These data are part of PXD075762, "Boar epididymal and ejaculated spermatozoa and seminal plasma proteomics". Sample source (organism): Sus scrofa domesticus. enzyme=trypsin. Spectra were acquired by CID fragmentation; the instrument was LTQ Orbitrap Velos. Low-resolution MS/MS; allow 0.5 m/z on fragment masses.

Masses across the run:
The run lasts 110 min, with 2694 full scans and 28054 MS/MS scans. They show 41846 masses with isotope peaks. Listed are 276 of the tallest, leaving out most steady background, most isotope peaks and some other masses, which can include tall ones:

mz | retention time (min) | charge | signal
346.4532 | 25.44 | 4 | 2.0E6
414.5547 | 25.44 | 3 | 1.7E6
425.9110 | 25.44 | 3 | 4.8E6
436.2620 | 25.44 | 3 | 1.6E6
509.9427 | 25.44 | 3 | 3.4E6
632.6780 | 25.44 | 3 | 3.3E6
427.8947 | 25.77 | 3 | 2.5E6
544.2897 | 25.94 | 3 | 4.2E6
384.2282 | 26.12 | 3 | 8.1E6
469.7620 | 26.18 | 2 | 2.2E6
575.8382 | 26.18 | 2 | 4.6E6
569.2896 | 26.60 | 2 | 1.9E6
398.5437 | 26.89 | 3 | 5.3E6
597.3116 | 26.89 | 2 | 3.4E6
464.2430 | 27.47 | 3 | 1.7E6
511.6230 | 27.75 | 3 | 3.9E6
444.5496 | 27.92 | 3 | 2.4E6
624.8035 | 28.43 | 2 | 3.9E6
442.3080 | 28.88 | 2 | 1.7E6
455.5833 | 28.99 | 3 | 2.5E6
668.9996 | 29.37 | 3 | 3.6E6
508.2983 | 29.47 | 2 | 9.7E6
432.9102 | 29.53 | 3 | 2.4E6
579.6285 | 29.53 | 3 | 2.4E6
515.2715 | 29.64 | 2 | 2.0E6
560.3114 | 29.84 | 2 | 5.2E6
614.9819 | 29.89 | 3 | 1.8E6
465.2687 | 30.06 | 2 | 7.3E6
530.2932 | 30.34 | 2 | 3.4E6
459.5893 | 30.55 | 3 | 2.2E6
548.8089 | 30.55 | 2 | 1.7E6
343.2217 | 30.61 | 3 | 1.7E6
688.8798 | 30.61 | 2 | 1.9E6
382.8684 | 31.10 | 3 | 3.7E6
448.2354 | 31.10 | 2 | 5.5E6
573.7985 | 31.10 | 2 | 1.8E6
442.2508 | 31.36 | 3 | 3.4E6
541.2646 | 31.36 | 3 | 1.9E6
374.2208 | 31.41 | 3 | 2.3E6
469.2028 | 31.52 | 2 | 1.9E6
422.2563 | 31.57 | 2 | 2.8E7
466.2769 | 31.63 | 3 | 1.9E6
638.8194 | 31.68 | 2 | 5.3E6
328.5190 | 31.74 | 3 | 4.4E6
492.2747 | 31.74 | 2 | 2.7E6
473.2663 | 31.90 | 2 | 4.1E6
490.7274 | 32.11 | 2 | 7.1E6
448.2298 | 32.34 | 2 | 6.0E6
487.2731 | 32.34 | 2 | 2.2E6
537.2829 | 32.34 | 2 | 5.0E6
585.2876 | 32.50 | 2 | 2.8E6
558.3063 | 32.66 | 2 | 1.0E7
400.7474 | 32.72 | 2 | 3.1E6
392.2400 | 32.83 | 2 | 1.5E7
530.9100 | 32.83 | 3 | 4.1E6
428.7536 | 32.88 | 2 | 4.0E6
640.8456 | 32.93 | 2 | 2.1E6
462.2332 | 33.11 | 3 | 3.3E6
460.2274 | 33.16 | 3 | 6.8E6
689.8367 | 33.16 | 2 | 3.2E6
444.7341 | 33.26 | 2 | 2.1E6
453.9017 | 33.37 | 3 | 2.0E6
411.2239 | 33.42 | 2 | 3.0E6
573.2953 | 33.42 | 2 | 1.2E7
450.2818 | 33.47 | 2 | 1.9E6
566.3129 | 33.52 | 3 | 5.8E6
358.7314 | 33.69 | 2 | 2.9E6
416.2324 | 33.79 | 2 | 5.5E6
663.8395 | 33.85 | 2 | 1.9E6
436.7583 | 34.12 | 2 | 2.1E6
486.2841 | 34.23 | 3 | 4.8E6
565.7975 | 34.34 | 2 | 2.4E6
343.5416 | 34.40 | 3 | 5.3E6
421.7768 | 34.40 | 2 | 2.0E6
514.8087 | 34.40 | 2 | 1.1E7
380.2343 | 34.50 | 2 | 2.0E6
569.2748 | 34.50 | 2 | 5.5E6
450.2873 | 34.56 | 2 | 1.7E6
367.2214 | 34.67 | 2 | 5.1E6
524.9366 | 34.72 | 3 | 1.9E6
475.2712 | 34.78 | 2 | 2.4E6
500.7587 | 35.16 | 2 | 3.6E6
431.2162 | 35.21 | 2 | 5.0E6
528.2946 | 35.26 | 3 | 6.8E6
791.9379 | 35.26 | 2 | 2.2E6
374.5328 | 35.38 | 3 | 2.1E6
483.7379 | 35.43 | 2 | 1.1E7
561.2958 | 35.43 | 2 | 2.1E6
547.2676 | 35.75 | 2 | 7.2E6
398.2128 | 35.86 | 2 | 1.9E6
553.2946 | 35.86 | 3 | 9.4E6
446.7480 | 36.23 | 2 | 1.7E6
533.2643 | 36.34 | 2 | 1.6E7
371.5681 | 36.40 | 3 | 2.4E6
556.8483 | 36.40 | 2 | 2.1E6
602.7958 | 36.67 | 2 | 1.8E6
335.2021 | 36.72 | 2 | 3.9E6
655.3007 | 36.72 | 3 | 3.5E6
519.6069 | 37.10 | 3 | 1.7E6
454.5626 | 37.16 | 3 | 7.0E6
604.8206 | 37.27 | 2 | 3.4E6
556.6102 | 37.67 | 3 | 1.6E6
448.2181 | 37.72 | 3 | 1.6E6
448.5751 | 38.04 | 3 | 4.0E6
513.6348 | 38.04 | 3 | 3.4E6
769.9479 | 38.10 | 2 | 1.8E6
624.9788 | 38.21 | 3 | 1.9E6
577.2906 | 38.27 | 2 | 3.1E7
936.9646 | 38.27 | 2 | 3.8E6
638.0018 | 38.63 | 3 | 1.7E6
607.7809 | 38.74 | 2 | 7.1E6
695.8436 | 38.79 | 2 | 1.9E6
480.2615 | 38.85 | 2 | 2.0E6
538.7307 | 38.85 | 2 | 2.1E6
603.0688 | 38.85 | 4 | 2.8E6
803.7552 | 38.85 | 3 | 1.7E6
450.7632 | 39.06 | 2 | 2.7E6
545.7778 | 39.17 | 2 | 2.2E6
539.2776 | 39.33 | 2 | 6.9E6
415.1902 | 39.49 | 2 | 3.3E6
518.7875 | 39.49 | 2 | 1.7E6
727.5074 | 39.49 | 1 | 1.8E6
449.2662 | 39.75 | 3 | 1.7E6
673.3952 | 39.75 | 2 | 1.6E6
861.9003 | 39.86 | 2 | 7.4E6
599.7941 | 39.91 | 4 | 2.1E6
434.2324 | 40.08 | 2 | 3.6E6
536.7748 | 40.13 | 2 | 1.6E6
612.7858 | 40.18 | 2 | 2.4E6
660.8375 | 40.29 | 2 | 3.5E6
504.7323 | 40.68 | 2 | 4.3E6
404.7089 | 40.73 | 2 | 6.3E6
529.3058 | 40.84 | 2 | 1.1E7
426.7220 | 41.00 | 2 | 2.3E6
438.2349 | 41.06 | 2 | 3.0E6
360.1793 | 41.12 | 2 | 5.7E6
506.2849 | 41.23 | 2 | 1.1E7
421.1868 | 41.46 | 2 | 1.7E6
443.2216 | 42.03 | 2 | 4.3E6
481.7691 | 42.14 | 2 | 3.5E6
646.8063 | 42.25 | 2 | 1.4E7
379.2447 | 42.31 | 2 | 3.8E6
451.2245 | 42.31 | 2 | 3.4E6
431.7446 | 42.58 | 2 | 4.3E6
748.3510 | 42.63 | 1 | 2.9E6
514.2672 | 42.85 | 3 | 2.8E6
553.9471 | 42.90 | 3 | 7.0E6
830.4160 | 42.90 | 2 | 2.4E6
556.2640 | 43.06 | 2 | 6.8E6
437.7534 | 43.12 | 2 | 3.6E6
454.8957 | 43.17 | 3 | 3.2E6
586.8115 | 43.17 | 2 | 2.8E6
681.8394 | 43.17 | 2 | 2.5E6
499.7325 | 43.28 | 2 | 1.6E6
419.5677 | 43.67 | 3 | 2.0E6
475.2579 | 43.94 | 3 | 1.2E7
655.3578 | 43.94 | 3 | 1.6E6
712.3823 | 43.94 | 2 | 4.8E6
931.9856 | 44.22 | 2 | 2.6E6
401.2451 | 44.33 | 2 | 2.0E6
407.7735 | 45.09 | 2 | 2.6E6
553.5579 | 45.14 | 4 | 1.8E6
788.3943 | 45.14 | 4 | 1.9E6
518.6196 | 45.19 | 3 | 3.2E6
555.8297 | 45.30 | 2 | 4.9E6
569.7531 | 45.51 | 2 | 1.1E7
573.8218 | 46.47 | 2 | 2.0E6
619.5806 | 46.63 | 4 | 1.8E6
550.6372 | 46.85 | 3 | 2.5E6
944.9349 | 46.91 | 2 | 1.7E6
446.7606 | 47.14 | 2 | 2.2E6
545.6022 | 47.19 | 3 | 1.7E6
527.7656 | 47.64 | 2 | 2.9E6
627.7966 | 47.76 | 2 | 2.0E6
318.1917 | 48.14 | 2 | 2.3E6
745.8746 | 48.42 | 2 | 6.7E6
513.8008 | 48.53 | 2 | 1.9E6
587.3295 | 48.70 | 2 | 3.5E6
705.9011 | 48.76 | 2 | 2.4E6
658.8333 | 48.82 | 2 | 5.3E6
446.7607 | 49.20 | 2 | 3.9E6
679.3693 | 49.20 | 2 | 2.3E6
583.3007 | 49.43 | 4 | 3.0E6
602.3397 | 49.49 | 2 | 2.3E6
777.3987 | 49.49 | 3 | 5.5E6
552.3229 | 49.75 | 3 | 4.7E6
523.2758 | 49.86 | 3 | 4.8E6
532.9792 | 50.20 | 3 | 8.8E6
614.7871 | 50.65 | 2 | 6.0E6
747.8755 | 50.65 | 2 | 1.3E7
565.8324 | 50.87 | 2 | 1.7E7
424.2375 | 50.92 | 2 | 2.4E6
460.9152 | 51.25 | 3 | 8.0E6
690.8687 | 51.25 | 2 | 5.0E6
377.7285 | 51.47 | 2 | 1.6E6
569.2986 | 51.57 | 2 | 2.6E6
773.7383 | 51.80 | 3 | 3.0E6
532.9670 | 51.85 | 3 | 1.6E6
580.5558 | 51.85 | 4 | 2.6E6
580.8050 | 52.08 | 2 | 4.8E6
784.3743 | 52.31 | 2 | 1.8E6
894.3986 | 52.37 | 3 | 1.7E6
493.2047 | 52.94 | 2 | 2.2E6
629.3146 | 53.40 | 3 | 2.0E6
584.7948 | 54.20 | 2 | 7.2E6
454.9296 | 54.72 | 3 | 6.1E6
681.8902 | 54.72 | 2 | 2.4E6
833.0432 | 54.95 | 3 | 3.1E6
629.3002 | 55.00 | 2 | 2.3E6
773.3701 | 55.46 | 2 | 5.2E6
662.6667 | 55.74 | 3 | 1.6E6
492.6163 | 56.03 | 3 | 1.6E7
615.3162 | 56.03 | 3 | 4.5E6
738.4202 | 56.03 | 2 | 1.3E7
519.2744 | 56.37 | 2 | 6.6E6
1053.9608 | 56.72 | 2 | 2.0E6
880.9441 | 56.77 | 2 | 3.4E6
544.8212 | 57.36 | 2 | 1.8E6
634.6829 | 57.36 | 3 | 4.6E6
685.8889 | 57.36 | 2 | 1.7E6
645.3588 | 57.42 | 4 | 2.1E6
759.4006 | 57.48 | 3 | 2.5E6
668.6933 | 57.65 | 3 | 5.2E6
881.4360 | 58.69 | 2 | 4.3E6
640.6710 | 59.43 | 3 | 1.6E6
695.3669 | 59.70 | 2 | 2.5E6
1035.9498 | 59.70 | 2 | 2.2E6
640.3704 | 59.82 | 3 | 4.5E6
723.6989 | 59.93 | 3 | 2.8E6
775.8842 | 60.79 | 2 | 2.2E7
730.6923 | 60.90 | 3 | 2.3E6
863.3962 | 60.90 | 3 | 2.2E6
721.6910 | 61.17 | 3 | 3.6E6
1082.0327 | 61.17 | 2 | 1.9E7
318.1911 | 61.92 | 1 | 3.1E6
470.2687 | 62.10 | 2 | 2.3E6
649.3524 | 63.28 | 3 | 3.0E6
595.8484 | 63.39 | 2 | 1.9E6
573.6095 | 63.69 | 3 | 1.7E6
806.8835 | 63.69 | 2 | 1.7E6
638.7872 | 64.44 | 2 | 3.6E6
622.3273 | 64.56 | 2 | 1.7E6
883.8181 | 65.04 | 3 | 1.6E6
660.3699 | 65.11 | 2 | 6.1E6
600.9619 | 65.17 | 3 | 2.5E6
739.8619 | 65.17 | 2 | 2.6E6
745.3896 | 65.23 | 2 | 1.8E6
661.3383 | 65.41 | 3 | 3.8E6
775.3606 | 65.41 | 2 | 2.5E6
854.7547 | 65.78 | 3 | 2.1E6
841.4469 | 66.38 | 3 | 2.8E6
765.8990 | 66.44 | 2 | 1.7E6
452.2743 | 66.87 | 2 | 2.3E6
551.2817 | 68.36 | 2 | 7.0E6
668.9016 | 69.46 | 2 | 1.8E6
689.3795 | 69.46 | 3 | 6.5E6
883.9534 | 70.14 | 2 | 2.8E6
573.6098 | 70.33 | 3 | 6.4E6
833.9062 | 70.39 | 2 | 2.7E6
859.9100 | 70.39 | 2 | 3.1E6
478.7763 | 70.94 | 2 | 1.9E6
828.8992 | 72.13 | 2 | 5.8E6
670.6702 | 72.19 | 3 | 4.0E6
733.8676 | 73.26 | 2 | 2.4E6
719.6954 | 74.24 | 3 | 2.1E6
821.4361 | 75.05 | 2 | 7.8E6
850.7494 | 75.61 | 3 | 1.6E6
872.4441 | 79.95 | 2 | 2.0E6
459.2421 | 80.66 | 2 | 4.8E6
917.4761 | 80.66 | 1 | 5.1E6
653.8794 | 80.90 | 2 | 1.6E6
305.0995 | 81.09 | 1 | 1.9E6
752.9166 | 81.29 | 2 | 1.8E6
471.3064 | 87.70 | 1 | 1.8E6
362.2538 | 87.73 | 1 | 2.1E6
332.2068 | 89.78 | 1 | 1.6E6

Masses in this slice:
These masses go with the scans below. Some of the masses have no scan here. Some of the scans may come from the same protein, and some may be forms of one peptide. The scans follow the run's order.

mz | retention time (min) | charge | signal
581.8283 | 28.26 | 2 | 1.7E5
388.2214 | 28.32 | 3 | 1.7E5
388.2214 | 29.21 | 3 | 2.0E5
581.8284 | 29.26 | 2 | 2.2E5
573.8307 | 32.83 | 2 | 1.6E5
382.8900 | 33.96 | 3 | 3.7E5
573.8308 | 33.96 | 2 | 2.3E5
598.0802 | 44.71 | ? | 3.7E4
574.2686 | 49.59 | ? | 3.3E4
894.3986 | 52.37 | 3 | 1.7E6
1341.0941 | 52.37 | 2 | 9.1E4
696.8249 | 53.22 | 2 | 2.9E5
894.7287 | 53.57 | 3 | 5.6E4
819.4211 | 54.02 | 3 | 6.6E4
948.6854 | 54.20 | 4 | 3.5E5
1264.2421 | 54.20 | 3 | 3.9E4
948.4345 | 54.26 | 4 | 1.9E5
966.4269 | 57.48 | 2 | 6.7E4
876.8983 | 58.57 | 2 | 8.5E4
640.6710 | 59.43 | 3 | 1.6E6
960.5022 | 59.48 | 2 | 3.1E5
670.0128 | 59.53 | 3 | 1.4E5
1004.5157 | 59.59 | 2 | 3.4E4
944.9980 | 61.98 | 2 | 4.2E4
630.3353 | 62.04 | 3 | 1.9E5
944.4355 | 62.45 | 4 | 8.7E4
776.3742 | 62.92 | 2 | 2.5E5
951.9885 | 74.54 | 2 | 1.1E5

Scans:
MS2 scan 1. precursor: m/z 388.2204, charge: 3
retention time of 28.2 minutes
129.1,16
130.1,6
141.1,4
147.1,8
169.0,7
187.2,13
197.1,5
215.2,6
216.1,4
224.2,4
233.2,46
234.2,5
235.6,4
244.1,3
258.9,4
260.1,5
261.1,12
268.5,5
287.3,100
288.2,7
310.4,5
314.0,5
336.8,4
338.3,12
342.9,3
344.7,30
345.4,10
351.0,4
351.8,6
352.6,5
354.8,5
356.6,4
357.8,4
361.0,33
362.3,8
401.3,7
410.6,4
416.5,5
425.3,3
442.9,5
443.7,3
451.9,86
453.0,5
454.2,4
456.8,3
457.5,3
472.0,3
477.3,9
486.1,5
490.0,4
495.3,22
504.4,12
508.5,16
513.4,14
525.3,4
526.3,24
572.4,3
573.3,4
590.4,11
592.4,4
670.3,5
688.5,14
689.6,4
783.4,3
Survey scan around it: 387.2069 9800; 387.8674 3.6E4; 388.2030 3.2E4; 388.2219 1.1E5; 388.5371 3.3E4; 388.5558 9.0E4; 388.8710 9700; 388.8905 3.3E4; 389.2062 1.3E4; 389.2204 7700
Peak identities:
147.1: y1 +K
287.3: y5^2
688.5: y6 +D
344.7: y6^2
401.3: y7^2 +I
451.9: y8^2 +T
508.5: y9^2 +I
261.1: b2 +M[Oxidation]I
362.3: b3 +T
590.4: b5 +ID
129.1: y1-H2O
233.2: a2
689.6: y6 isotope
Best match: M[Oxidation]ITIDGKQIK
How sure: confident

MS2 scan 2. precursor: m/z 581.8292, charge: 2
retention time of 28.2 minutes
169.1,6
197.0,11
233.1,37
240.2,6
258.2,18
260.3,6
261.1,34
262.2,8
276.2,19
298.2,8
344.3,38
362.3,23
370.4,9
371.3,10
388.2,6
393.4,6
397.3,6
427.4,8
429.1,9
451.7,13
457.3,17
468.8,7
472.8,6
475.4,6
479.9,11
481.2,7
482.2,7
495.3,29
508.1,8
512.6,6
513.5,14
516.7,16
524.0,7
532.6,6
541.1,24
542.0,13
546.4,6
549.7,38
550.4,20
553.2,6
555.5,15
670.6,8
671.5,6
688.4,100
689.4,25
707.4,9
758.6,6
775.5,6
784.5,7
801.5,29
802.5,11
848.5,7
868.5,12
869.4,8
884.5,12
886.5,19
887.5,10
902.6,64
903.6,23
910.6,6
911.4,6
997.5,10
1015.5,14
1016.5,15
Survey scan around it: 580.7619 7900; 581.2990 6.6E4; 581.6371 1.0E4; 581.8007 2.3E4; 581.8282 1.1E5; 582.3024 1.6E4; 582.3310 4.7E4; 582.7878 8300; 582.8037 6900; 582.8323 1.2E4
The same neutral mass as scan 1, in a different charge state and at about the same time. Recurring here: that scan's b2, b3, y6 and y8^2.
Peak identities:
260.3: y2 +IK
388.2: y3 +Q
688.4: y6 +DGK
801.5: y7 +I
902.6: y8 +T
451.7: y8^2
1015.5: y9 +I
261.1: b2 +M[Oxidation]I
362.3: b3 +T
475.4: b4 +I
775.5: b7 +DGK
1016.5: b9 +QI
370.4: y3-H2O
371.3: y3-NH3
784.5: y7-NH3
884.5: y8-H2O
344.3: b3-H2O
457.3: b4-H2O
886.5: b8-NH3
233.1: a2
689.4: y6 isotope
802.5: y7 isotope
887.5: b8-NH3 isotope
Best match: M[Oxidation]ITIDGKQIK
How sure: confident

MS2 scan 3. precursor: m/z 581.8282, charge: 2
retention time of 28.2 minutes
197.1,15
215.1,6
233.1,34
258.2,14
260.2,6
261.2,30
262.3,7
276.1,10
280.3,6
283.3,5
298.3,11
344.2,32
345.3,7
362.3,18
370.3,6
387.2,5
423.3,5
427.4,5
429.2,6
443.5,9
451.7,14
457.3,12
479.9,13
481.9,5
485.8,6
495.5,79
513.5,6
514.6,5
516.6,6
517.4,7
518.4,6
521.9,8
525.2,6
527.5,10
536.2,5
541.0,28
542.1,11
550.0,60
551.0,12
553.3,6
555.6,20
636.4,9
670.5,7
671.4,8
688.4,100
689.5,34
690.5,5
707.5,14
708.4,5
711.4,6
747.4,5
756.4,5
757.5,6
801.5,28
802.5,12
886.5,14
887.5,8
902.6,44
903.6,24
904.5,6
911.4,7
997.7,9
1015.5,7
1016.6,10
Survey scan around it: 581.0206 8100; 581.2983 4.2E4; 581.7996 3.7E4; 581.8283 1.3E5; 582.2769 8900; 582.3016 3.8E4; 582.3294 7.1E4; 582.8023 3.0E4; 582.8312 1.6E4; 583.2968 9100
Same precursor as scan 2 and at about the same time. The peaks in common include that scan's b2, b3, b9, y2, y6, y7 and y8.
Peak identities:
260.2: y2 +IK
688.4: y6
801.5: y7 +I
902.6: y8 +T
261.2: b2 +M[Oxidation]I
362.3: b3 +T
1016.6: b9
370.3: y3-H2O
670.5: y6-H2O
671.4: y6-NH3
997.7: y9-H2O
344.2: b3-H2O
457.3: b4-H2O
757.5: b7-H2O
886.5: b8-NH3
233.1: a2
689.5: y6 isotope
802.5: y7 isotope
887.5: b8-NH3 isotope
Best match: M[Oxidation]ITIDGKQIK
How sure: confident

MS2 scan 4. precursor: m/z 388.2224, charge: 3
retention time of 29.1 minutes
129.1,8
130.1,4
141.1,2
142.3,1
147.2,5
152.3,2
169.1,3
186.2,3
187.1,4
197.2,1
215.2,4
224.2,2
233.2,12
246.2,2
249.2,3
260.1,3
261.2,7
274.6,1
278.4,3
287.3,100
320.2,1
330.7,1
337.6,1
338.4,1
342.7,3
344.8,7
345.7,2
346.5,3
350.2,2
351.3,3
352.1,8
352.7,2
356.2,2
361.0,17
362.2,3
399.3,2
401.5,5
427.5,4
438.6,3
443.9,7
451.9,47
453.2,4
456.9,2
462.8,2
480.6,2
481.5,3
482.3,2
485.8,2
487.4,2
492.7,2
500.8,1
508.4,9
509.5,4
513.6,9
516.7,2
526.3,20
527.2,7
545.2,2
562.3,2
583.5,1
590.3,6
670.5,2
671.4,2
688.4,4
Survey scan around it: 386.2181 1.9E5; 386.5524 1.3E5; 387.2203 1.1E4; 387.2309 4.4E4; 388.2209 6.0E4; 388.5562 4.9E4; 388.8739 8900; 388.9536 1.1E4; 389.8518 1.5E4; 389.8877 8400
Same neutral mass as scan 2, at another charge. Recurring here: that scan's b2, y2, y6 and y8^2.
Peak identities:
147.2: y1 +K
260.1: y2 +I
287.3: y5^2 +GKQ
688.4: y6 +D
344.8: y6^2
401.5: y7^2 +I
451.9: y8^2 +T
508.4: y9^2 +I
261.2: b2 +M[Oxidation]I
590.3: b5 +TID
233.2: a2
Best match: M[Oxidation]ITIDGKQIK
How sure: confident

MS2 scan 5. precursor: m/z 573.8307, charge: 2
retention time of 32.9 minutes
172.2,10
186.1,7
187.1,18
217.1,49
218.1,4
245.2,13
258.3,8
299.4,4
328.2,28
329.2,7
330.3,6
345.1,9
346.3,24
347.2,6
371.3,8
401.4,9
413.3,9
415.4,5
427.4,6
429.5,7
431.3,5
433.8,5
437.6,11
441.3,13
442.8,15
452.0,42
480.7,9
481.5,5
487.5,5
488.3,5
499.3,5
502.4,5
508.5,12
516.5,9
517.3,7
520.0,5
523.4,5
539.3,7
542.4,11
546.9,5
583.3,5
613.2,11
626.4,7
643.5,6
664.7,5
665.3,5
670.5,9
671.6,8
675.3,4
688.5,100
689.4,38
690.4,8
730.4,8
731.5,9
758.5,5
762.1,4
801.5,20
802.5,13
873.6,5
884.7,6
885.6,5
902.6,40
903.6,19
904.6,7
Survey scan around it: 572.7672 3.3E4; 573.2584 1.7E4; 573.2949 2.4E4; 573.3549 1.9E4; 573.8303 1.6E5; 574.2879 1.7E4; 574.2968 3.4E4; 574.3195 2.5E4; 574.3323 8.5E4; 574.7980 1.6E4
Compared with scan 1, the neutral mass is about 15.99 Da lighter. The peaks in common include scan 1's y6, y6^2, y7^2, y8^2 and y9^2. Moved by the same mass: that scan's b2 to 245.2, b3 to 346.3.
Peak identities:
516.5: y4
688.5: y6 +DG
345.1: y6^2
801.5: y7 +I
401.4: y7^2
902.6: y8 +T
452.0: y8^2
508.5: y9^2 +I
245.2: b2 +MI
346.3: b3 +T
371.3: y3-NH3
670.5: y6-H2O
442.8: y8-H2O^2
328.2: b3-H2O
441.3: b4-H2O
217.1: a2
431.3: a4
731.5: a7
689.4: y6 isotope
802.5: y7 isotope
903.6: y8 isotope
Best match: MITIDGKQIK
How sure: confident

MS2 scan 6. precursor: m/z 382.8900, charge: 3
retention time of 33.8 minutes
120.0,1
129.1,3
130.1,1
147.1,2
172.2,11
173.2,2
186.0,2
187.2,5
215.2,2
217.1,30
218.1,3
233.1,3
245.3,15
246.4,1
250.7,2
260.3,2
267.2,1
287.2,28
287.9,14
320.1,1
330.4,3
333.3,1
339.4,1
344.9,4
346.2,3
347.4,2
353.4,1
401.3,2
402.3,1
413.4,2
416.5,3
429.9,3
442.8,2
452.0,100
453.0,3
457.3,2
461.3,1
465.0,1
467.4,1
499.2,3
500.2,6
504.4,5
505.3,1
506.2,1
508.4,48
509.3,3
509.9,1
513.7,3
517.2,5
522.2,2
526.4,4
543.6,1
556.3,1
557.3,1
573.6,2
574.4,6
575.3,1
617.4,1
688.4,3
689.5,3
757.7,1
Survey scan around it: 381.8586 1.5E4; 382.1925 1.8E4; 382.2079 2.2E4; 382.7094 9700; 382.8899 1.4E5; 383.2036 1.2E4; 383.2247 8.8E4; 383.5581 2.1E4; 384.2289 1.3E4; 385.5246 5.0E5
The same neutral mass as scan 5, at another charge. The peaks in common include scan 5's b2, b3, y6, y6^2, y7^2, y8^2 and y9^2.
Peak identities:
147.1: y1 +K
287.2: y5^2
688.4: y6 +D
344.9: y6^2
401.3: y7^2 +I
452.0: y8^2 +T
508.4: y9^2 +I
245.3: b2 +MI
346.2: b3 +T
574.4: b5 +ID
129.1: y1-H2O
217.1: a2
575.3: b5 isotope
Best match: MITIDGKQIK
How sure: confident

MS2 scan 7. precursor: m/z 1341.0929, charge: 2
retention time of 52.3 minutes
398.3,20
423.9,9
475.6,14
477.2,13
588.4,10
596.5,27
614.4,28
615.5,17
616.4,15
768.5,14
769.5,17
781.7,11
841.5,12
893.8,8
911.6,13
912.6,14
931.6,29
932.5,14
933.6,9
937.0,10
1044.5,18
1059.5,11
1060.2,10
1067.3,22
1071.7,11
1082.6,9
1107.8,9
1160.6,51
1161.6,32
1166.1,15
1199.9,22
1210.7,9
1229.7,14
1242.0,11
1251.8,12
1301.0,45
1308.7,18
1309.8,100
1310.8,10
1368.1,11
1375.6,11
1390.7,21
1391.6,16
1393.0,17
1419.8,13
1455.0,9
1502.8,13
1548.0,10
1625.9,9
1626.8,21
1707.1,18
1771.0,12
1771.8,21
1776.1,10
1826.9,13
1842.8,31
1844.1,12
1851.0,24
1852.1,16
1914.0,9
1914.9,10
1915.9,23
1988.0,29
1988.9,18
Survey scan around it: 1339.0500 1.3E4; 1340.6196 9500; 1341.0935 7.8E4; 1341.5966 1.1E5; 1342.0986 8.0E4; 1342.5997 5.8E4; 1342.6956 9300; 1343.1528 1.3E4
Peak identities:
477.2: y4
768.5: y6 +YQ
931.6: y7 +Y
1059.5: y8 +Q
1160.6: y9 +T
1771.0: y14
398.3: b3 +FHL
614.4: b5 +SE
911.6: b8 +PEA
1914.0: b16
588.4: y5-NH3
596.5: b5-H2O
1210.7: b11-NH3
1071.7: a10
932.5: y7 isotope
1161.6: y9 isotope
1914.9: b16 isotope
Best match: FHLSEPEASTQFM[Oxidation]TQYYQDSQK
How sure: probable

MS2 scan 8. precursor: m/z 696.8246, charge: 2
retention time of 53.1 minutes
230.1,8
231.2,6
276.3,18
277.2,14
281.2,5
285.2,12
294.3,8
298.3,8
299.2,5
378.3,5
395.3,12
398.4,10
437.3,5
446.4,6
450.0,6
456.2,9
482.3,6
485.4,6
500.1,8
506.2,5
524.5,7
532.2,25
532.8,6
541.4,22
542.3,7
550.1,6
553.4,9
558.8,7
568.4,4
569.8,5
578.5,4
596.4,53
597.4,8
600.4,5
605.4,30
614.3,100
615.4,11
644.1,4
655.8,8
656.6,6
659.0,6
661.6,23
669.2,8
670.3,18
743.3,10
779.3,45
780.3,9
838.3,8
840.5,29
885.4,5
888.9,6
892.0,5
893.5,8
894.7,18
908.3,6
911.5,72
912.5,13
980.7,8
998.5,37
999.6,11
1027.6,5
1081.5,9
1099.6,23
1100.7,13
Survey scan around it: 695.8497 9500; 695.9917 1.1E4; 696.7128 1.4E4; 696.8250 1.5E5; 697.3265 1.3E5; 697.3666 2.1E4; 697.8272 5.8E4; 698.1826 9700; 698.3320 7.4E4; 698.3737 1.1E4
Compared with scan 7, this peptide measures about 1288.54 Da lighter. The peaks in common include that scan's b3, b5 and b8. Shifted by that mass: that scan's y14 to 482.3 (y4 here).
Peak identities:
294.3: y2 +QF
395.3: y3 +T
482.3: y4 +S
553.4: y5 +A
779.3: y7 +PE
285.2: b2 +FH
398.4: b3 +L
485.4: b4 +S
614.3: b5 +E
840.5: b7 +PE
911.5: b8 +A
998.5: b9 +S
1099.6: b10 +T
276.3: y2-H2O
378.3: y3-NH3
596.4: b5-H2O
893.5: b8-H2O
1081.5: b10-H2O
605.4: b11-H2O^2
615.4: b5 isotope
780.3: y7 isotope
912.5: b8 isotope
999.6: b9 isotope
1100.7: b10 isotope
Best match: FHLSEPEASTQF
How sure: confident

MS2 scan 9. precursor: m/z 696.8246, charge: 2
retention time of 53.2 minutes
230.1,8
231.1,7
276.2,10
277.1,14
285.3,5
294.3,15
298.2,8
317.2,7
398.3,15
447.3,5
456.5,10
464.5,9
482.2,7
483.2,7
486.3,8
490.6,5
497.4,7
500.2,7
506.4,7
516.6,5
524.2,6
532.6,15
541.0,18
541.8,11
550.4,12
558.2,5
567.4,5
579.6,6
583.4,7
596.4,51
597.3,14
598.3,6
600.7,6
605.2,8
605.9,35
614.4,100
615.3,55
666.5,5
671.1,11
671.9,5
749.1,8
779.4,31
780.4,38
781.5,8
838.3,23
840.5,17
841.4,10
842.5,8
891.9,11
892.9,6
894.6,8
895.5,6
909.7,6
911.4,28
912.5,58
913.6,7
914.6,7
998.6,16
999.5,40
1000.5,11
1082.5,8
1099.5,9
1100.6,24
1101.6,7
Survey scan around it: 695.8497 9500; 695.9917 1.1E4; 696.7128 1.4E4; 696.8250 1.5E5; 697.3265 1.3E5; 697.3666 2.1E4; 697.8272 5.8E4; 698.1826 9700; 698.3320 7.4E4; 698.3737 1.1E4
Same precursor as scan 8 and at about the same time. Recurring here: scan 8's b5, b7, b8, b9, b10, y2, y4 and y7.
Peak identities:
294.3: y2 +QF
482.2: y4 +ST
779.4: y7 +PEA
285.3: b2 +FH
398.3: b3 +L
614.4: b5 +SE
840.5: b7 +PE
911.4: b8 +A
456.5: b8^2
998.6: b9 +S
1099.5: b10 +T
550.4: b10^2
276.2: y2-H2O
277.1: y2-NH3
596.4: b5-H2O
597.3: b5-H2O isotope
841.4: b7 isotope
Best match: FHLSEPEASTQF
How sure: confident

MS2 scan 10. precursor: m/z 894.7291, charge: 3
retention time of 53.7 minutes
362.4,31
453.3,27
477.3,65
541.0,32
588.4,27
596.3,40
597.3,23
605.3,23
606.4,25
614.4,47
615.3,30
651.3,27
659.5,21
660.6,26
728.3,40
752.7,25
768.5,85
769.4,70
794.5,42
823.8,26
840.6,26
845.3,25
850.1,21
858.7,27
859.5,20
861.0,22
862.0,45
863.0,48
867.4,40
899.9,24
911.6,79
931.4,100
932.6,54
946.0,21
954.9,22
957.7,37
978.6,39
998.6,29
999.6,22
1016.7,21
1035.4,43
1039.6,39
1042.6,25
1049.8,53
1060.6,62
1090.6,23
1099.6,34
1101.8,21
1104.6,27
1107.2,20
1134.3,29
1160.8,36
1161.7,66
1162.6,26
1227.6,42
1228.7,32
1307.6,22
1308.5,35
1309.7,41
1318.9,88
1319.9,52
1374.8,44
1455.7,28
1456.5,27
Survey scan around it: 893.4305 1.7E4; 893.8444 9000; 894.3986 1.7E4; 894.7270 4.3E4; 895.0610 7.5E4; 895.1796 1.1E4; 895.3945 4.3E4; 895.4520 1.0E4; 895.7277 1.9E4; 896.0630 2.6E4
Against scan 7, the neutral mass is about 0.99 Da heavier. Shared peaks include scan 7's b8, y4, y6 and y7.
Peak identities:
362.4: y3 +SQK
477.3: y4 +D
768.5: y6 +YQ
931.4: y7 +Y
1060.6: y8 +Q[Deamidated]
1161.7: y9 +T
1308.5: y10 +M[Oxidation]
1455.7: y11 +F
728.3: y11^2
840.6: b7
911.6: b8 +A
998.6: b9 +S
1227.6: b11 +TQ
1374.8: b12 +F
1039.6: b17^2
588.4: y5-NH3
1042.6: y8-H2O
1090.6: y18-H2O^2
1134.3: y19-H2O^2
752.7: b13-H2O^2
605.3: y5 or b11-H2O^2
614.4: b5 or b11^2
1099.6: b10 or y18^2
932.6: y7 isotope
999.6: b9 isotope
1162.6: y9 isotope
1228.7: b11 isotope
1456.5: y11 isotope
Best match: FHLSEPEASTQFM[Oxidation]TQ[Deamidated]YYQDSQK
How sure: likely
Alternative assignments: FHLSEPEASTQFM[Oxidation]TQYYQ[Deamidated]DSQK [unlikely]
Localization is not certain.

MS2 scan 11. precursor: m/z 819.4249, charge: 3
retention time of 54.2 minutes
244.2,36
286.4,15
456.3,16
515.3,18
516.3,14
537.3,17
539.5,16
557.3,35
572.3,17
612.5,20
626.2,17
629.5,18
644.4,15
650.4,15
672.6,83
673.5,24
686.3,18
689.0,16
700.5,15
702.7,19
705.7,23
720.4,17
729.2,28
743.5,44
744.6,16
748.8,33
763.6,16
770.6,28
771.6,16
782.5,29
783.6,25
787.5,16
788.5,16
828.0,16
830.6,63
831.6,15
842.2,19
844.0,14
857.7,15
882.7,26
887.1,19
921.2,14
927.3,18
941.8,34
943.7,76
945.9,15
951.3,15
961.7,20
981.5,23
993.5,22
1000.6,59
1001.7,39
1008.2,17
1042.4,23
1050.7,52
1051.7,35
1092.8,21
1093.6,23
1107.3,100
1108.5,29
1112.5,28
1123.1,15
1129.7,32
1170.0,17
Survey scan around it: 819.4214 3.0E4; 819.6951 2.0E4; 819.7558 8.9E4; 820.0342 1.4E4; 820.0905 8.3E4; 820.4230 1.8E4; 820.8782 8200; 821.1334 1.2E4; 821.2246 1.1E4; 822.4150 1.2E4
Peak identities:
244.2: y2 +PK
672.6: y6
743.5: y7 +A
830.6: y8 +S
1000.6: y10 +GL
1129.7: y11 +E
1008.2: y19^2
557.3: b5
729.2: b13^2
857.7: b16^2 +GLS
1050.7: b20^2
1107.3: b21^2 +L
286.4: y5^2 or a3
943.7: y9 or b18^2
673.5: y6 isotope
744.6: y7 isotope
831.6: y8 isotope
1001.7: y10 isotope
Best match: [Acetyl]-AAEKDQQKDAEAEGLSATTLLPK
How sure: probable

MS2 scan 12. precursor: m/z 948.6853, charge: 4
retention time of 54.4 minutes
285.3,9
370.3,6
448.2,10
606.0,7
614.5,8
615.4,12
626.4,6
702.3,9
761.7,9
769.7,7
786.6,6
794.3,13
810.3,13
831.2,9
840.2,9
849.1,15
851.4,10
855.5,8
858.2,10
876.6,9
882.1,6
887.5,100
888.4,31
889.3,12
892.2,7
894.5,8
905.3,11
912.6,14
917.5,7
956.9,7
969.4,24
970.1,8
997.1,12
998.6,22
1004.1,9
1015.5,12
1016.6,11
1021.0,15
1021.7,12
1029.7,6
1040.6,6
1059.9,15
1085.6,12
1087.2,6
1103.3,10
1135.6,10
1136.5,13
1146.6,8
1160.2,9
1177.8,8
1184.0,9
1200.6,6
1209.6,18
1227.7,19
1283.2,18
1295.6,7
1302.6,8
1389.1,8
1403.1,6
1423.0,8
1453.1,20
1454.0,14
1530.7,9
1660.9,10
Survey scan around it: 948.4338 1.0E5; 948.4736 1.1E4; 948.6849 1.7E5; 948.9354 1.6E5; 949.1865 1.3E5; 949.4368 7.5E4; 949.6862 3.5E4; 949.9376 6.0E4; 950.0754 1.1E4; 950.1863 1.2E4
Peak identities:
887.5: y9
1015.5: y10 +Q
794.3: y15^2
858.2: y16^2 +Q
1021.0: y18^2 +YY
1135.6: y20^2 +TQ
1059.9: y28^3
285.3: b2 +FH
998.6: b9
1227.7: b11 +TQ
761.7: b13^2 +FM[Oxidation]
1103.3: b18^2
1389.1: b23^2
1453.1: b24^2 +Q
849.1: y16-H2O^2
370.3: a3
888.4: y9 isotope
Best match: FHLSEPEASTQFM[Oxidation]TQYYQDSQKLQPGEGSSEPK selected as M+1
How sure: unlikely
Alternative assignments: FHLSEPEASTQFM[Oxidation]TQ[Deamidated]YYQDSQKLQPGEGSSEPK [unlikely]; FHLSEPEASTQFM[Oxidation]TQYYQDSQ[Deamidated]KLQPGEGSSEPK [unlikely]; FHLSEPEASTQFM[Oxidation]TQYYQ[Deamidated]DSQKLQPGEGSSEPK [unlikely]

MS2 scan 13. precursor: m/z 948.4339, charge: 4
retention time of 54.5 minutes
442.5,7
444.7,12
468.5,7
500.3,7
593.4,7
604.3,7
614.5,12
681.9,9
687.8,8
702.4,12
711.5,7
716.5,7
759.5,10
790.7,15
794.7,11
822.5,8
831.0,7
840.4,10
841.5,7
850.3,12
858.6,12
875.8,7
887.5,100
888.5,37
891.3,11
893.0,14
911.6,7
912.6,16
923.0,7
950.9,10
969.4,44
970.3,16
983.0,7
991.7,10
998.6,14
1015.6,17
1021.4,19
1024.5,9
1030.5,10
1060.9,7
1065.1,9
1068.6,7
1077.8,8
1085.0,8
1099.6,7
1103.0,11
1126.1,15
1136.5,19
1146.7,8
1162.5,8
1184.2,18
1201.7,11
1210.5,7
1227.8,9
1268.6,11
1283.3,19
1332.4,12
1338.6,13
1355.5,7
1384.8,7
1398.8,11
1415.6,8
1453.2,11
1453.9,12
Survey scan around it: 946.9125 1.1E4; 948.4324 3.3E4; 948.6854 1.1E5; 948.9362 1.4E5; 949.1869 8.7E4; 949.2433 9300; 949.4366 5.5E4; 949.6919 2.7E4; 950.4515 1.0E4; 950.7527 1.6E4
Against scan 8, the neutral mass is about 2398.07 Da heavier. Shared peaks include scan 8's b7, b8, b9 and b10.
Peak identities:
887.5: y9
1015.6: y10 +Q
1384.8: y13 +QKL
1021.4: y18^2
1085.0: y19^2 +Q
711.5: b6
840.4: b7 +E
911.6: b8 +A
998.6: b9 +S
1099.6: b10 +T
1332.4: b22^2
716.5: y7-NH3
1453.9: y14-H2O
822.5: b7-H2O
614.5: b11^2 or b5
1103.0: b18^2 or y29^3
888.5: y9 isotope
Best match: FHLSEPEASTQFM[Oxidation]TQYYQDSQKLQPGEGSSEPK
How sure: confident

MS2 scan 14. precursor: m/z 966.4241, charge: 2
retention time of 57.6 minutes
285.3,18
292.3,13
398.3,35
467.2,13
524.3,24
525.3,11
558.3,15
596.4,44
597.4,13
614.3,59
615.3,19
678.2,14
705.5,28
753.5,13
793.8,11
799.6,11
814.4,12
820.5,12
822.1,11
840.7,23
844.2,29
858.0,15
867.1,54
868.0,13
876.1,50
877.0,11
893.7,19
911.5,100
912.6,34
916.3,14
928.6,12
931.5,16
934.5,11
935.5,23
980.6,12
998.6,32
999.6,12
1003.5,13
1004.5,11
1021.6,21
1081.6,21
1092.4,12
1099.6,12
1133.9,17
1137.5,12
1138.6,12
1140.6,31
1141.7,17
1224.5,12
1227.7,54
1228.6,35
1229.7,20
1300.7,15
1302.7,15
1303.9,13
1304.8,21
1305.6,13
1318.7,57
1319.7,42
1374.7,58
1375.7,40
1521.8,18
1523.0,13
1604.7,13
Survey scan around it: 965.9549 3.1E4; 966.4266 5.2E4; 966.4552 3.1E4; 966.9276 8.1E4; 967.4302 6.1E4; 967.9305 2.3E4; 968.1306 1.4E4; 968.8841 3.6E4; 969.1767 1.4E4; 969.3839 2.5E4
Against scan 7, the neutral mass is about 749.34 Da lighter. Shared peaks include that scan's b3, b5 and b8. Moved by the same mass: scan 7's y14 to 1021.6 (y8 here).
Peak identities:
558.3: y4
705.5: y5 +F
934.5: y7 +TQ
1021.6: y8 +S
1092.4: y9 +A
1318.7: y11 +PE
285.3: b2 +FH
398.3: b3 +L
614.3: b5 +SE
911.5: b8 +PEA
998.6: b9 +S
1099.6: b10 +T
1227.7: b11 +Q
1374.7: b12 +F
1521.8: b13 +M[Oxidation]
876.1: b15^2 +TQ
292.3: y2-H2O
1300.7: y11-H2O
596.4: b5-H2O
980.6: b9-H2O
1081.6: b10-H2O
597.4: b5-H2O isotope
615.3: b5 isotope
912.6: b8 isotope
999.6: b9 isotope
1228.6: b11 isotope
1319.7: y11 isotope
1375.7: b12 isotope
1523.0: b13 isotope
Best match: FHLSEPEASTQFM[Oxidation]TQY
How sure: confident

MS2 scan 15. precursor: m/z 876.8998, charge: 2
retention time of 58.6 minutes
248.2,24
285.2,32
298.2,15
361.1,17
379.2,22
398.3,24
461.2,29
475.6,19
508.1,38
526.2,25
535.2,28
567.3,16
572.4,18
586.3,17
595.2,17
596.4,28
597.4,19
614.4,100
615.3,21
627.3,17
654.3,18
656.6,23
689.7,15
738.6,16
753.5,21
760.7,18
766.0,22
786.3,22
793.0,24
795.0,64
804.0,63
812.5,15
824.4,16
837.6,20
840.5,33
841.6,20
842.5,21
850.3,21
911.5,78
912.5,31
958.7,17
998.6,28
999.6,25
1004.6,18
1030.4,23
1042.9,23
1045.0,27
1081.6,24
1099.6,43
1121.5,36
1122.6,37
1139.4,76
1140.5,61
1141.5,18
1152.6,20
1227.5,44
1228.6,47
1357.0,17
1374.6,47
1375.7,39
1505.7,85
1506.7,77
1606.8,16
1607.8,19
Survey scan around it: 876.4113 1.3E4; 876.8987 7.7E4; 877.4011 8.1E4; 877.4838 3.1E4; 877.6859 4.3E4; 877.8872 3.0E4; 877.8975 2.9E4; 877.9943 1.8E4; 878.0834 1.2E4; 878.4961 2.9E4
Compared with scan 8, the neutral mass is about 360.15 Da heavier. Recurring here: scan 8's b2, b3, b5, b7, b8, b9 and b10. Shifted by that mass: that scan's y2 to 654.3 (y5 here), y4 to 842.5 (y7 here), y7 to 1139.4 (y10 here).
Peak identities:
248.2: y2 +TQ
379.2: y3 +M
526.2: y4 +F
654.3: y5 +Q
842.5: y7 +ST
1139.4: y10 +PEA
285.2: b2 +FH
398.3: b3 +L
614.4: b5 +SE
840.5: b7 +PE
911.5: b8 +A
998.6: b9 +S
1099.6: b10 +T
1227.5: b11 +Q
1374.6: b12 +F
1505.7: b13 +M
753.5: b13^2
1606.8: b14 +T
361.1: y3-H2O
824.4: y7-H2O
596.4: b5-H2O
1081.6: b10-H2O
586.3: a5
812.5: a7
615.3: b5 isotope
841.6: b7 isotope
912.5: b8 isotope
1140.5: y10 isotope
1375.7: b12 isotope
1506.7: b13 isotope
1607.8: b14 isotope
Best match: FHLSEPEASTQFMTQ
How sure: confident

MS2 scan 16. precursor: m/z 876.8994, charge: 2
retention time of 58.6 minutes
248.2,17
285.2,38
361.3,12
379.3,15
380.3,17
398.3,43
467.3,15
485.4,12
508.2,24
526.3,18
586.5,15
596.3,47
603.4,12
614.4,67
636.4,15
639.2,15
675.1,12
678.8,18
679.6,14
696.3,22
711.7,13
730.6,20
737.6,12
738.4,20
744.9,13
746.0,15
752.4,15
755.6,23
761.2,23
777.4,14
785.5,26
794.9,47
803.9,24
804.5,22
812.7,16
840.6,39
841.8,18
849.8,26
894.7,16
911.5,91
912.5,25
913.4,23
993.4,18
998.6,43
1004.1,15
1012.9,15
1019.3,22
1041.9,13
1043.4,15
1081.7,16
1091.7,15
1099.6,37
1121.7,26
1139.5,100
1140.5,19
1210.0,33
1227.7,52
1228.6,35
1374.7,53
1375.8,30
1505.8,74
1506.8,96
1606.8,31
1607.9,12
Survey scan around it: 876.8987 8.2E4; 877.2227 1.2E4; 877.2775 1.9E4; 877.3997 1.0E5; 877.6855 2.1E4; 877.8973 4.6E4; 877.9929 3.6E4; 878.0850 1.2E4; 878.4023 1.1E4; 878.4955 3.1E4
Same precursor as scan 15 and at about the same time. Shared peaks include that scan's b11, b12, b13, b14, y2, y3, y4 and y10.
Peak identities:
248.2: y2 +TQ
379.3: y3 +M
526.3: y4 +F
913.4: y8
1139.5: y10 +PE
285.2: b2 +FH
398.3: b3 +L
485.4: b4 +S
614.4: b5 +E
840.6: b7 +PE
911.5: b8 +A
998.6: b9 +S
1099.6: b10 +T
1227.7: b11 +Q
1374.7: b12 +F
1505.8: b13 +M
1606.8: b14 +T
508.2: y4-H2O
636.4: y5-H2O
738.4: y6-NH3
1121.7: y10-H2O
380.3: b3-H2O
467.3: b4-H2O
596.3: b5-H2O
1081.7: b10-H2O
586.5: a5
841.8: b7 isotope
912.5: b8 isotope
1140.5: y10 isotope
1228.6: b11 isotope
1375.8: b12 isotope
1607.9: b14 isotope
Best match: FHLSEPEASTQFMTQ
How sure: confident

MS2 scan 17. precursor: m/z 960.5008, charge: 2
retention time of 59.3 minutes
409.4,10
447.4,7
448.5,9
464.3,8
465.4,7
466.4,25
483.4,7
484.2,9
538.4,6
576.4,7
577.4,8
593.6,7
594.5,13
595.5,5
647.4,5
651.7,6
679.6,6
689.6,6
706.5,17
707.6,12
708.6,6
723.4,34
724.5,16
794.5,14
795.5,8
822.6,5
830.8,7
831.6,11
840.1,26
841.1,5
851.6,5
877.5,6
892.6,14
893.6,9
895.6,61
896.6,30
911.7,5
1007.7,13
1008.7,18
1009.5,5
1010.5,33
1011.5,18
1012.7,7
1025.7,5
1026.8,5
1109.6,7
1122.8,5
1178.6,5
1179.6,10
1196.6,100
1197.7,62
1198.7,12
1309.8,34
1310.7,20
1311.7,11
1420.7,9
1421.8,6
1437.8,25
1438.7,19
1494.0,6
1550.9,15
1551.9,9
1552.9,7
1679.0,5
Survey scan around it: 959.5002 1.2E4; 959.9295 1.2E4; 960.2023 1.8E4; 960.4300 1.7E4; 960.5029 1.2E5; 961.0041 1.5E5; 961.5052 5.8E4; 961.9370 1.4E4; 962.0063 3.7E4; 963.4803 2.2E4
Peak identities:
409.4: y3 +SFR
538.4: y4 +E
723.4: y6 +GQ
794.5: y7 +A
895.6: y8 +T
448.5: y8^2
1010.5: y9 +D
1196.6: y10 +W
1309.8: y11 +I
1437.8: y12 +Q
1550.9: y13 +L
1679.0: y14 +K
840.1: y14^2
483.4: b4
1025.7: b8
877.5: y8-H2O
1178.6: y10-H2O
1179.6: y10-NH3
1420.7: y12-NH3
466.4: b4-NH3
594.5: b5-NH3
706.5: b6-H2O
892.6: b7-H2O
1007.7: b8-H2O
1008.7: b8-NH3
1109.6: b9-NH3
595.5: b5-NH3 isotope
795.5: y7 isotope
1009.5: b8-NH3 isotope
1011.5: y9 isotope
1310.7: y11 isotope
1421.8: y12-NH3 isotope
1438.7: y12 isotope
1551.9: y13 isotope
Best match: QIKLQIWDTAGQESFR
How sure: confident

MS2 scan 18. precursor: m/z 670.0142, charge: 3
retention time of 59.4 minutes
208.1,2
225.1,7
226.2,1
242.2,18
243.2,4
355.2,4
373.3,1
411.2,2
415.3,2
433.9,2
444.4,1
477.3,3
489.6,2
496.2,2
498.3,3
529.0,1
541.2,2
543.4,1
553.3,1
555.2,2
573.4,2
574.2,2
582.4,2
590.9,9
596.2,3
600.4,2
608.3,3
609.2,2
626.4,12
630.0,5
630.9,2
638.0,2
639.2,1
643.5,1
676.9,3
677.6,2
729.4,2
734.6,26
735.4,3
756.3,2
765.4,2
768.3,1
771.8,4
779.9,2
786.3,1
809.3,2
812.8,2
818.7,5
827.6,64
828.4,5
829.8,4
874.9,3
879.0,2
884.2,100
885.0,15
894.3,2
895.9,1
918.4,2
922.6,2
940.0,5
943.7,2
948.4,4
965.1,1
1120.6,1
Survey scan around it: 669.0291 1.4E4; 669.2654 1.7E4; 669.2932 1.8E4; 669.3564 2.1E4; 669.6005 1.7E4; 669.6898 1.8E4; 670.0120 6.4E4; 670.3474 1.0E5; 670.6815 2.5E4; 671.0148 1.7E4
Peak identities:
433.9: y7^2
590.9: y10^2 +GQE
626.4: y11^2 +A
676.9: y12^2 +T
734.6: y13^2 +D
827.6: y14^2 +W
884.2: y15^2 +I
242.2: b2 +LQ
355.2: b3 +I
225.1: b2-NH3
Best match: LQIWDTAGQESFRSITR
How sure: confident

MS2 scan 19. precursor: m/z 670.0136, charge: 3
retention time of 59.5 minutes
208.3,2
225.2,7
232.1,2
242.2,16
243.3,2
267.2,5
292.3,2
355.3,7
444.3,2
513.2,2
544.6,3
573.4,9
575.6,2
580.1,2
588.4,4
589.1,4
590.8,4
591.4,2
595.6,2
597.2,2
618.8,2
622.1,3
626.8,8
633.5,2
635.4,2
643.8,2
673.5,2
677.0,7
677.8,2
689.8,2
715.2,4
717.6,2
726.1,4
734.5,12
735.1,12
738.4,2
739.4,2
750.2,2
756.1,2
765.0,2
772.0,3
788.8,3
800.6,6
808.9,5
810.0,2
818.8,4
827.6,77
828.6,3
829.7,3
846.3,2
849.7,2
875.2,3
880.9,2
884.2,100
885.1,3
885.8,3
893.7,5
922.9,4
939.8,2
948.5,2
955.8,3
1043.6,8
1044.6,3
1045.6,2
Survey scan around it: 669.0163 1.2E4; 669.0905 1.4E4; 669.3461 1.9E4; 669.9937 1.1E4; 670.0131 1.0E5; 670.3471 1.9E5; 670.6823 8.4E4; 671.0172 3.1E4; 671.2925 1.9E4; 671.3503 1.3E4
The same precursor as scan 18 and at about the same time. Shared peaks include scan 18's b2, b3, y12^2, y13^2, y14^2 and y15^2.
Peak identities:
677.0: y12^2
734.5: y13^2 +D
827.6: y14^2 +W
884.2: y15^2 +I
242.2: b2 +LQ
355.3: b3 +I
Best match: LQIWDTAGQESFRSITR
How sure: confident

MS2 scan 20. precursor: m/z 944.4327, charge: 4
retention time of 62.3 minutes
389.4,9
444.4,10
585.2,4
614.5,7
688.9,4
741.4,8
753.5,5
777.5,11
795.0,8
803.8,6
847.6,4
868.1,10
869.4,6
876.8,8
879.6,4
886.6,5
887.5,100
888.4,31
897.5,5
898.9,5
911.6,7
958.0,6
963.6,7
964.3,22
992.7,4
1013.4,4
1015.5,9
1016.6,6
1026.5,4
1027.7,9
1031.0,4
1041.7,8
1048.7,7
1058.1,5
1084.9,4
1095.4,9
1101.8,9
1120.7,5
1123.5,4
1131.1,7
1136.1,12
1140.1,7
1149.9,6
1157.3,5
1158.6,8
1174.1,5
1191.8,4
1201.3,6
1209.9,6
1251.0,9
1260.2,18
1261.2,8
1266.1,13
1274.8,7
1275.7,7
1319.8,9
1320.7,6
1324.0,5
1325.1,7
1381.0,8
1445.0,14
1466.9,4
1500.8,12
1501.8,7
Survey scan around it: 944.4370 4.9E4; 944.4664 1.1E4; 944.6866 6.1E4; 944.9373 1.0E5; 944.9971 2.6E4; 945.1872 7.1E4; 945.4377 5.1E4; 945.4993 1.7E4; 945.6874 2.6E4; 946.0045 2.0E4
Compared with scan 13, this peptide measures about 16.00 Da lighter. Recurring here: scan 13's b8, y9 and y10.
Peak identities:
887.5: y9
444.4: y9^2
1015.5: y10 +Q
1201.3: y21^2
1274.8: y22^2 +F
911.6: b8
753.5: b13^2
803.8: b14^2 +T
868.1: b15^2 +Q
1031.0: b17^2 +YY
1095.4: b18^2 +Q
1260.2: b21^2 +DSQ
1381.0: b23^2 +KL
1445.0: b24^2 +Q
1251.0: b21-H2O^2
888.4: y9 isotope
1016.6: y10 isotope
Best match: FHLSEPEASTQFMTQYYQDSQKLQPGEGSSEPK
How sure: probable

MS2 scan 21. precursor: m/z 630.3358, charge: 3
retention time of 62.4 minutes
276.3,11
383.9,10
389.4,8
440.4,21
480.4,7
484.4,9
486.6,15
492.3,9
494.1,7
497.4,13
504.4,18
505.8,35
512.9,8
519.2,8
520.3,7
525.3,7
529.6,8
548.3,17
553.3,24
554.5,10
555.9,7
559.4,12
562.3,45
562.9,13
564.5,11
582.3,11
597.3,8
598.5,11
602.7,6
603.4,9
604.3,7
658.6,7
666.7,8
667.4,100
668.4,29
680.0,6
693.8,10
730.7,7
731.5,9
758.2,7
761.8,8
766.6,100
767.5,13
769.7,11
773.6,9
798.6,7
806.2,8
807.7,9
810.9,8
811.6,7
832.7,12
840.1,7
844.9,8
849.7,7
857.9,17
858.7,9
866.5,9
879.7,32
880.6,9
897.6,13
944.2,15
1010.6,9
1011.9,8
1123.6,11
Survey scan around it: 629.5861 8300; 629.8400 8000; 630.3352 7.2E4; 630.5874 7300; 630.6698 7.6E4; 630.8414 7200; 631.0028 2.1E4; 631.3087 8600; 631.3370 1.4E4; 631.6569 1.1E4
Peak identities:
276.3: y2 +TR
389.4: y3 +I
504.4: y4 +D
667.4: y5 +Y
766.6: y6 +V
383.9: y6^2
879.7: y7 +L
897.6: b9
1010.6: b10 +L
505.8: b10^2
1123.6: b11 +L
562.3: b11^2
693.8: b13^2 +VY
807.7: b15^2 +DI
857.9: b16^2 +T
440.4: b9-H2O^2 or y7^2
553.3: b4-NH3 or b11-H2O^2
668.4: y5 isotope
767.5: y6 isotope
880.6: y7 isotope
Best match: SYYRGAAGALLVYDITR
How sure: confident

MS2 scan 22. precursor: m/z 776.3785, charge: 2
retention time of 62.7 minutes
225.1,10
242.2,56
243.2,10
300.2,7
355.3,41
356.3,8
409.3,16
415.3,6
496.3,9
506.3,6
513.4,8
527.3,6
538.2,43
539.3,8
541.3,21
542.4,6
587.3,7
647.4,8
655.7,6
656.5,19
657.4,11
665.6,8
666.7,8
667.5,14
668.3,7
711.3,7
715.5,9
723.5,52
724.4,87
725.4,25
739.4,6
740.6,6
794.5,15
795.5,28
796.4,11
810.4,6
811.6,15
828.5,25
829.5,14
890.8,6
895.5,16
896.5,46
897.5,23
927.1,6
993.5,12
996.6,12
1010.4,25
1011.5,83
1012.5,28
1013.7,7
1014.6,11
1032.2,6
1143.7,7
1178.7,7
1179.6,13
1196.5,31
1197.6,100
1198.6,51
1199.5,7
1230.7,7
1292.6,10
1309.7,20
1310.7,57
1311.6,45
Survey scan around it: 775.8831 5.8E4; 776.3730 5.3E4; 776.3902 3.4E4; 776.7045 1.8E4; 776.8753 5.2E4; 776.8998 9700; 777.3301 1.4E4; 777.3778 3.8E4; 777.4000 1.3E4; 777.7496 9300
Relative to scan 17, this peptide measures about 368.24 Da lighter. Shared peaks include scan 17's y3 and y4. Moved by the same mass: that scan's y14 to 1310.7 (y11 here).
Peak identities:
409.3: y3 +SFR
538.2: y4 +E
667.5: y5 +Q[Deamidated]
724.4: y6 +G
795.5: y7 +A
896.5: y8 +T
1011.5: y9 +D
506.3: y9^2
1197.6: y10 +W
1310.7: y11 +I
242.2: b2 +LQ
355.3: b3 +I
541.3: b4 +W
828.5: b7 +DTA
1014.6: b9 +GQ[Deamidated]
1143.7: b10 +E
1230.7: b11 +S
993.5: y9-H2O
1179.6: y10-H2O
1292.6: y11-H2O
225.1: b2-NH3
739.4: b6-H2O
810.4: b7-H2O
996.6: b9-H2O
513.4: a4
356.3: b3 isotope
539.3: y4 isotope
542.4: b4 isotope
668.3: y5 isotope
725.4: y6 isotope
796.4: y7 isotope
829.5: b7 isotope
897.5: y8 isotope
1012.5: y9 isotope
1198.6: y10 isotope
1311.6: y11 isotope
Best match: LQIWDTAGQ[Deamidated]ESFR
How sure: confident

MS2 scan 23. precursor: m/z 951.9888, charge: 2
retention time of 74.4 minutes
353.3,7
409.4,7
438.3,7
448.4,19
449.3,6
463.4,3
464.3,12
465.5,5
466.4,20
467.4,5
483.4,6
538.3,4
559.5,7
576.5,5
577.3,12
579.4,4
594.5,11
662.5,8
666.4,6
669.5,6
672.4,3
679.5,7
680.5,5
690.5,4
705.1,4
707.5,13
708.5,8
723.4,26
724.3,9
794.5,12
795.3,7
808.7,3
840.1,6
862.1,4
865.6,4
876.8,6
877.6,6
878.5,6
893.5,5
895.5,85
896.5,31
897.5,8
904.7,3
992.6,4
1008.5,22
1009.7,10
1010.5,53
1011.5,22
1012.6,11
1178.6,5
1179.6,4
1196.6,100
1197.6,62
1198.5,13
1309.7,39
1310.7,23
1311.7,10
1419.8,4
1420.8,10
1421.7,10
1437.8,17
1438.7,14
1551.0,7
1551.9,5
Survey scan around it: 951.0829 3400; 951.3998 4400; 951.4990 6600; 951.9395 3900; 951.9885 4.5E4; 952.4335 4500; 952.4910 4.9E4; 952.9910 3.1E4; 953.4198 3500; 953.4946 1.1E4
Relative to scan 17, this peptide measures about 17.02 Da lighter. The peaks in common include scan 17's y6, y7, y8, y9, y10, y11, y12 and y14^2. Shifted by that mass: scan 17's b4 to 466.4, b8 to 1008.5.
Peak identities:
409.4: y3 +SFR
538.3: y4 +E
666.4: y5 +Q
723.4: y6 +G
794.5: y7 +A
895.5: y8 +T
1010.5: y9 +D
1196.6: y10 +W
1309.7: y11 +I
1437.8: y12 +Q
840.1: y14^2 +KL
353.3: b3 +[Gln->pyro-Glu]-QIK
466.4: b4 +L
594.5: b5 +Q
707.5: b6 +I
893.5: b7 +W
1008.5: b8 +D
878.5: y8-NH3
992.6: y9-H2O
1178.6: y10-H2O
1419.8: y12-H2O
1420.8: y12-NH3
576.5: b5-H2O
577.3: b5-NH3
690.5: b6-NH3
438.3: a4
679.5: a6
865.6: a7
448.4: b4-H2O or y8^2
467.4: b4 isotope
724.3: y6 isotope
795.3: y7 isotope
896.5: y8 isotope
1009.7: b8 isotope
1011.5: y9 isotope
1197.6: y10 isotope
1310.7: y11 isotope
1421.7: y12-NH3 isotope
1438.7: y12 isotope
Best match: [Gln->pyro-Glu]-QIKLQIWDTAGQESFR
How sure: confident

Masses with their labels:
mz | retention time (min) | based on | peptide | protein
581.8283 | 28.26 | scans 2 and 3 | M[Oxidation]ITIDGKQIK | RAB2A
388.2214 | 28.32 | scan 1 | M[Oxidation]ITIDGKQIK | RAB2A
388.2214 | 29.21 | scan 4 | M[Oxidation]ITIDGKQIK | RAB2A
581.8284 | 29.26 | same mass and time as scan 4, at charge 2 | M[Oxidation]ITIDGKQIK | RAB2A
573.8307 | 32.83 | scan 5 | MITIDGKQIK | RAB2A
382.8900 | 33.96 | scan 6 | MITIDGKQIK | RAB2A
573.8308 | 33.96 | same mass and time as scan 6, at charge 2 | MITIDGKQIK | RAB2A
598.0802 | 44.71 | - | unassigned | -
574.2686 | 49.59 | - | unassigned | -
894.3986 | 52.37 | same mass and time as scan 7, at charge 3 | FHLSEPEASTQFM[Oxidation]TQYYQDSQK | PEBP4
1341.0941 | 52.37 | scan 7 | FHLSEPEASTQFM[Oxidation]TQYYQDSQK | PEBP4
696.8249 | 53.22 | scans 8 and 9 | FHLSEPEASTQF | PEBP4
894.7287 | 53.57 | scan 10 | FHLSEPEASTQFM[Oxidation]TQ[Deamidated]YYQDSQK (site uncertain) | PEBP4
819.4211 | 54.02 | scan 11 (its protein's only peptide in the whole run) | [Acetyl]-AAEKDQQKDAEAEGLSATTLLPK | RABAC1 (rests on one peptide)
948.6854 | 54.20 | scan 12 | FHLSEPEASTQFM[Oxidation]TQYYQDSQKLQPGEGSSEPK selected as M+1 (modification uncertain) | PEBP4
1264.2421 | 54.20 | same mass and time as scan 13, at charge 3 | FHLSEPEASTQFM[Oxidation]TQYYQDSQKLQPGEGSSEPK | PEBP4
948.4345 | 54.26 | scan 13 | FHLSEPEASTQFM[Oxidation]TQYYQDSQKLQPGEGSSEPK | PEBP4
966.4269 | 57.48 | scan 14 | FHLSEPEASTQFM[Oxidation]TQY | PEBP4
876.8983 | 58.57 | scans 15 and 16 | FHLSEPEASTQFMTQ | PEBP4
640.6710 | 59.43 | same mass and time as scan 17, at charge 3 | QIKLQIWDTAGQESFR | RAB2A
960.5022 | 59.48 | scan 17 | QIKLQIWDTAGQESFR | RAB2A
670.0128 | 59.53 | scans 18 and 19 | LQIWDTAGQESFRSITR | RAB2A
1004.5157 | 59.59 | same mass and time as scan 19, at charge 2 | LQIWDTAGQESFRSITR | RAB2A
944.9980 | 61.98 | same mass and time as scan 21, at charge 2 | SYYRGAAGALLVYDITR | RAB2A
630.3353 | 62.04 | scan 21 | SYYRGAAGALLVYDITR | RAB2A
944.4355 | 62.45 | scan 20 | FHLSEPEASTQFMTQYYQDSQKLQPGEGSSEPK | PEBP4
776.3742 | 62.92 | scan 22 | LQIWDTAGQ[Deamidated]ESFR | RAB2A
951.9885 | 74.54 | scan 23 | [Gln->pyro-Glu]-QIKLQIWDTAGQESFR | RAB2A

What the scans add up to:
- Scans 1, 2, 3, 4, 5, 6, 17, 18, 19, 21, 22 and 23: 5 peptides of RAB2A, member RAS oncogene family (RAB2A, A0A0B8RSC2). These scans cover residues 47-90 of its 212 residues.
- Scans 7, 8, 9, 10, 12, 13, 14, 15, 16 and 20: 5 peptides of Phosphatidylethanolamine binding protein 4 (PEBP4, A0A4X1VEI0). These scans cover residues 272-304 of its 310 residues.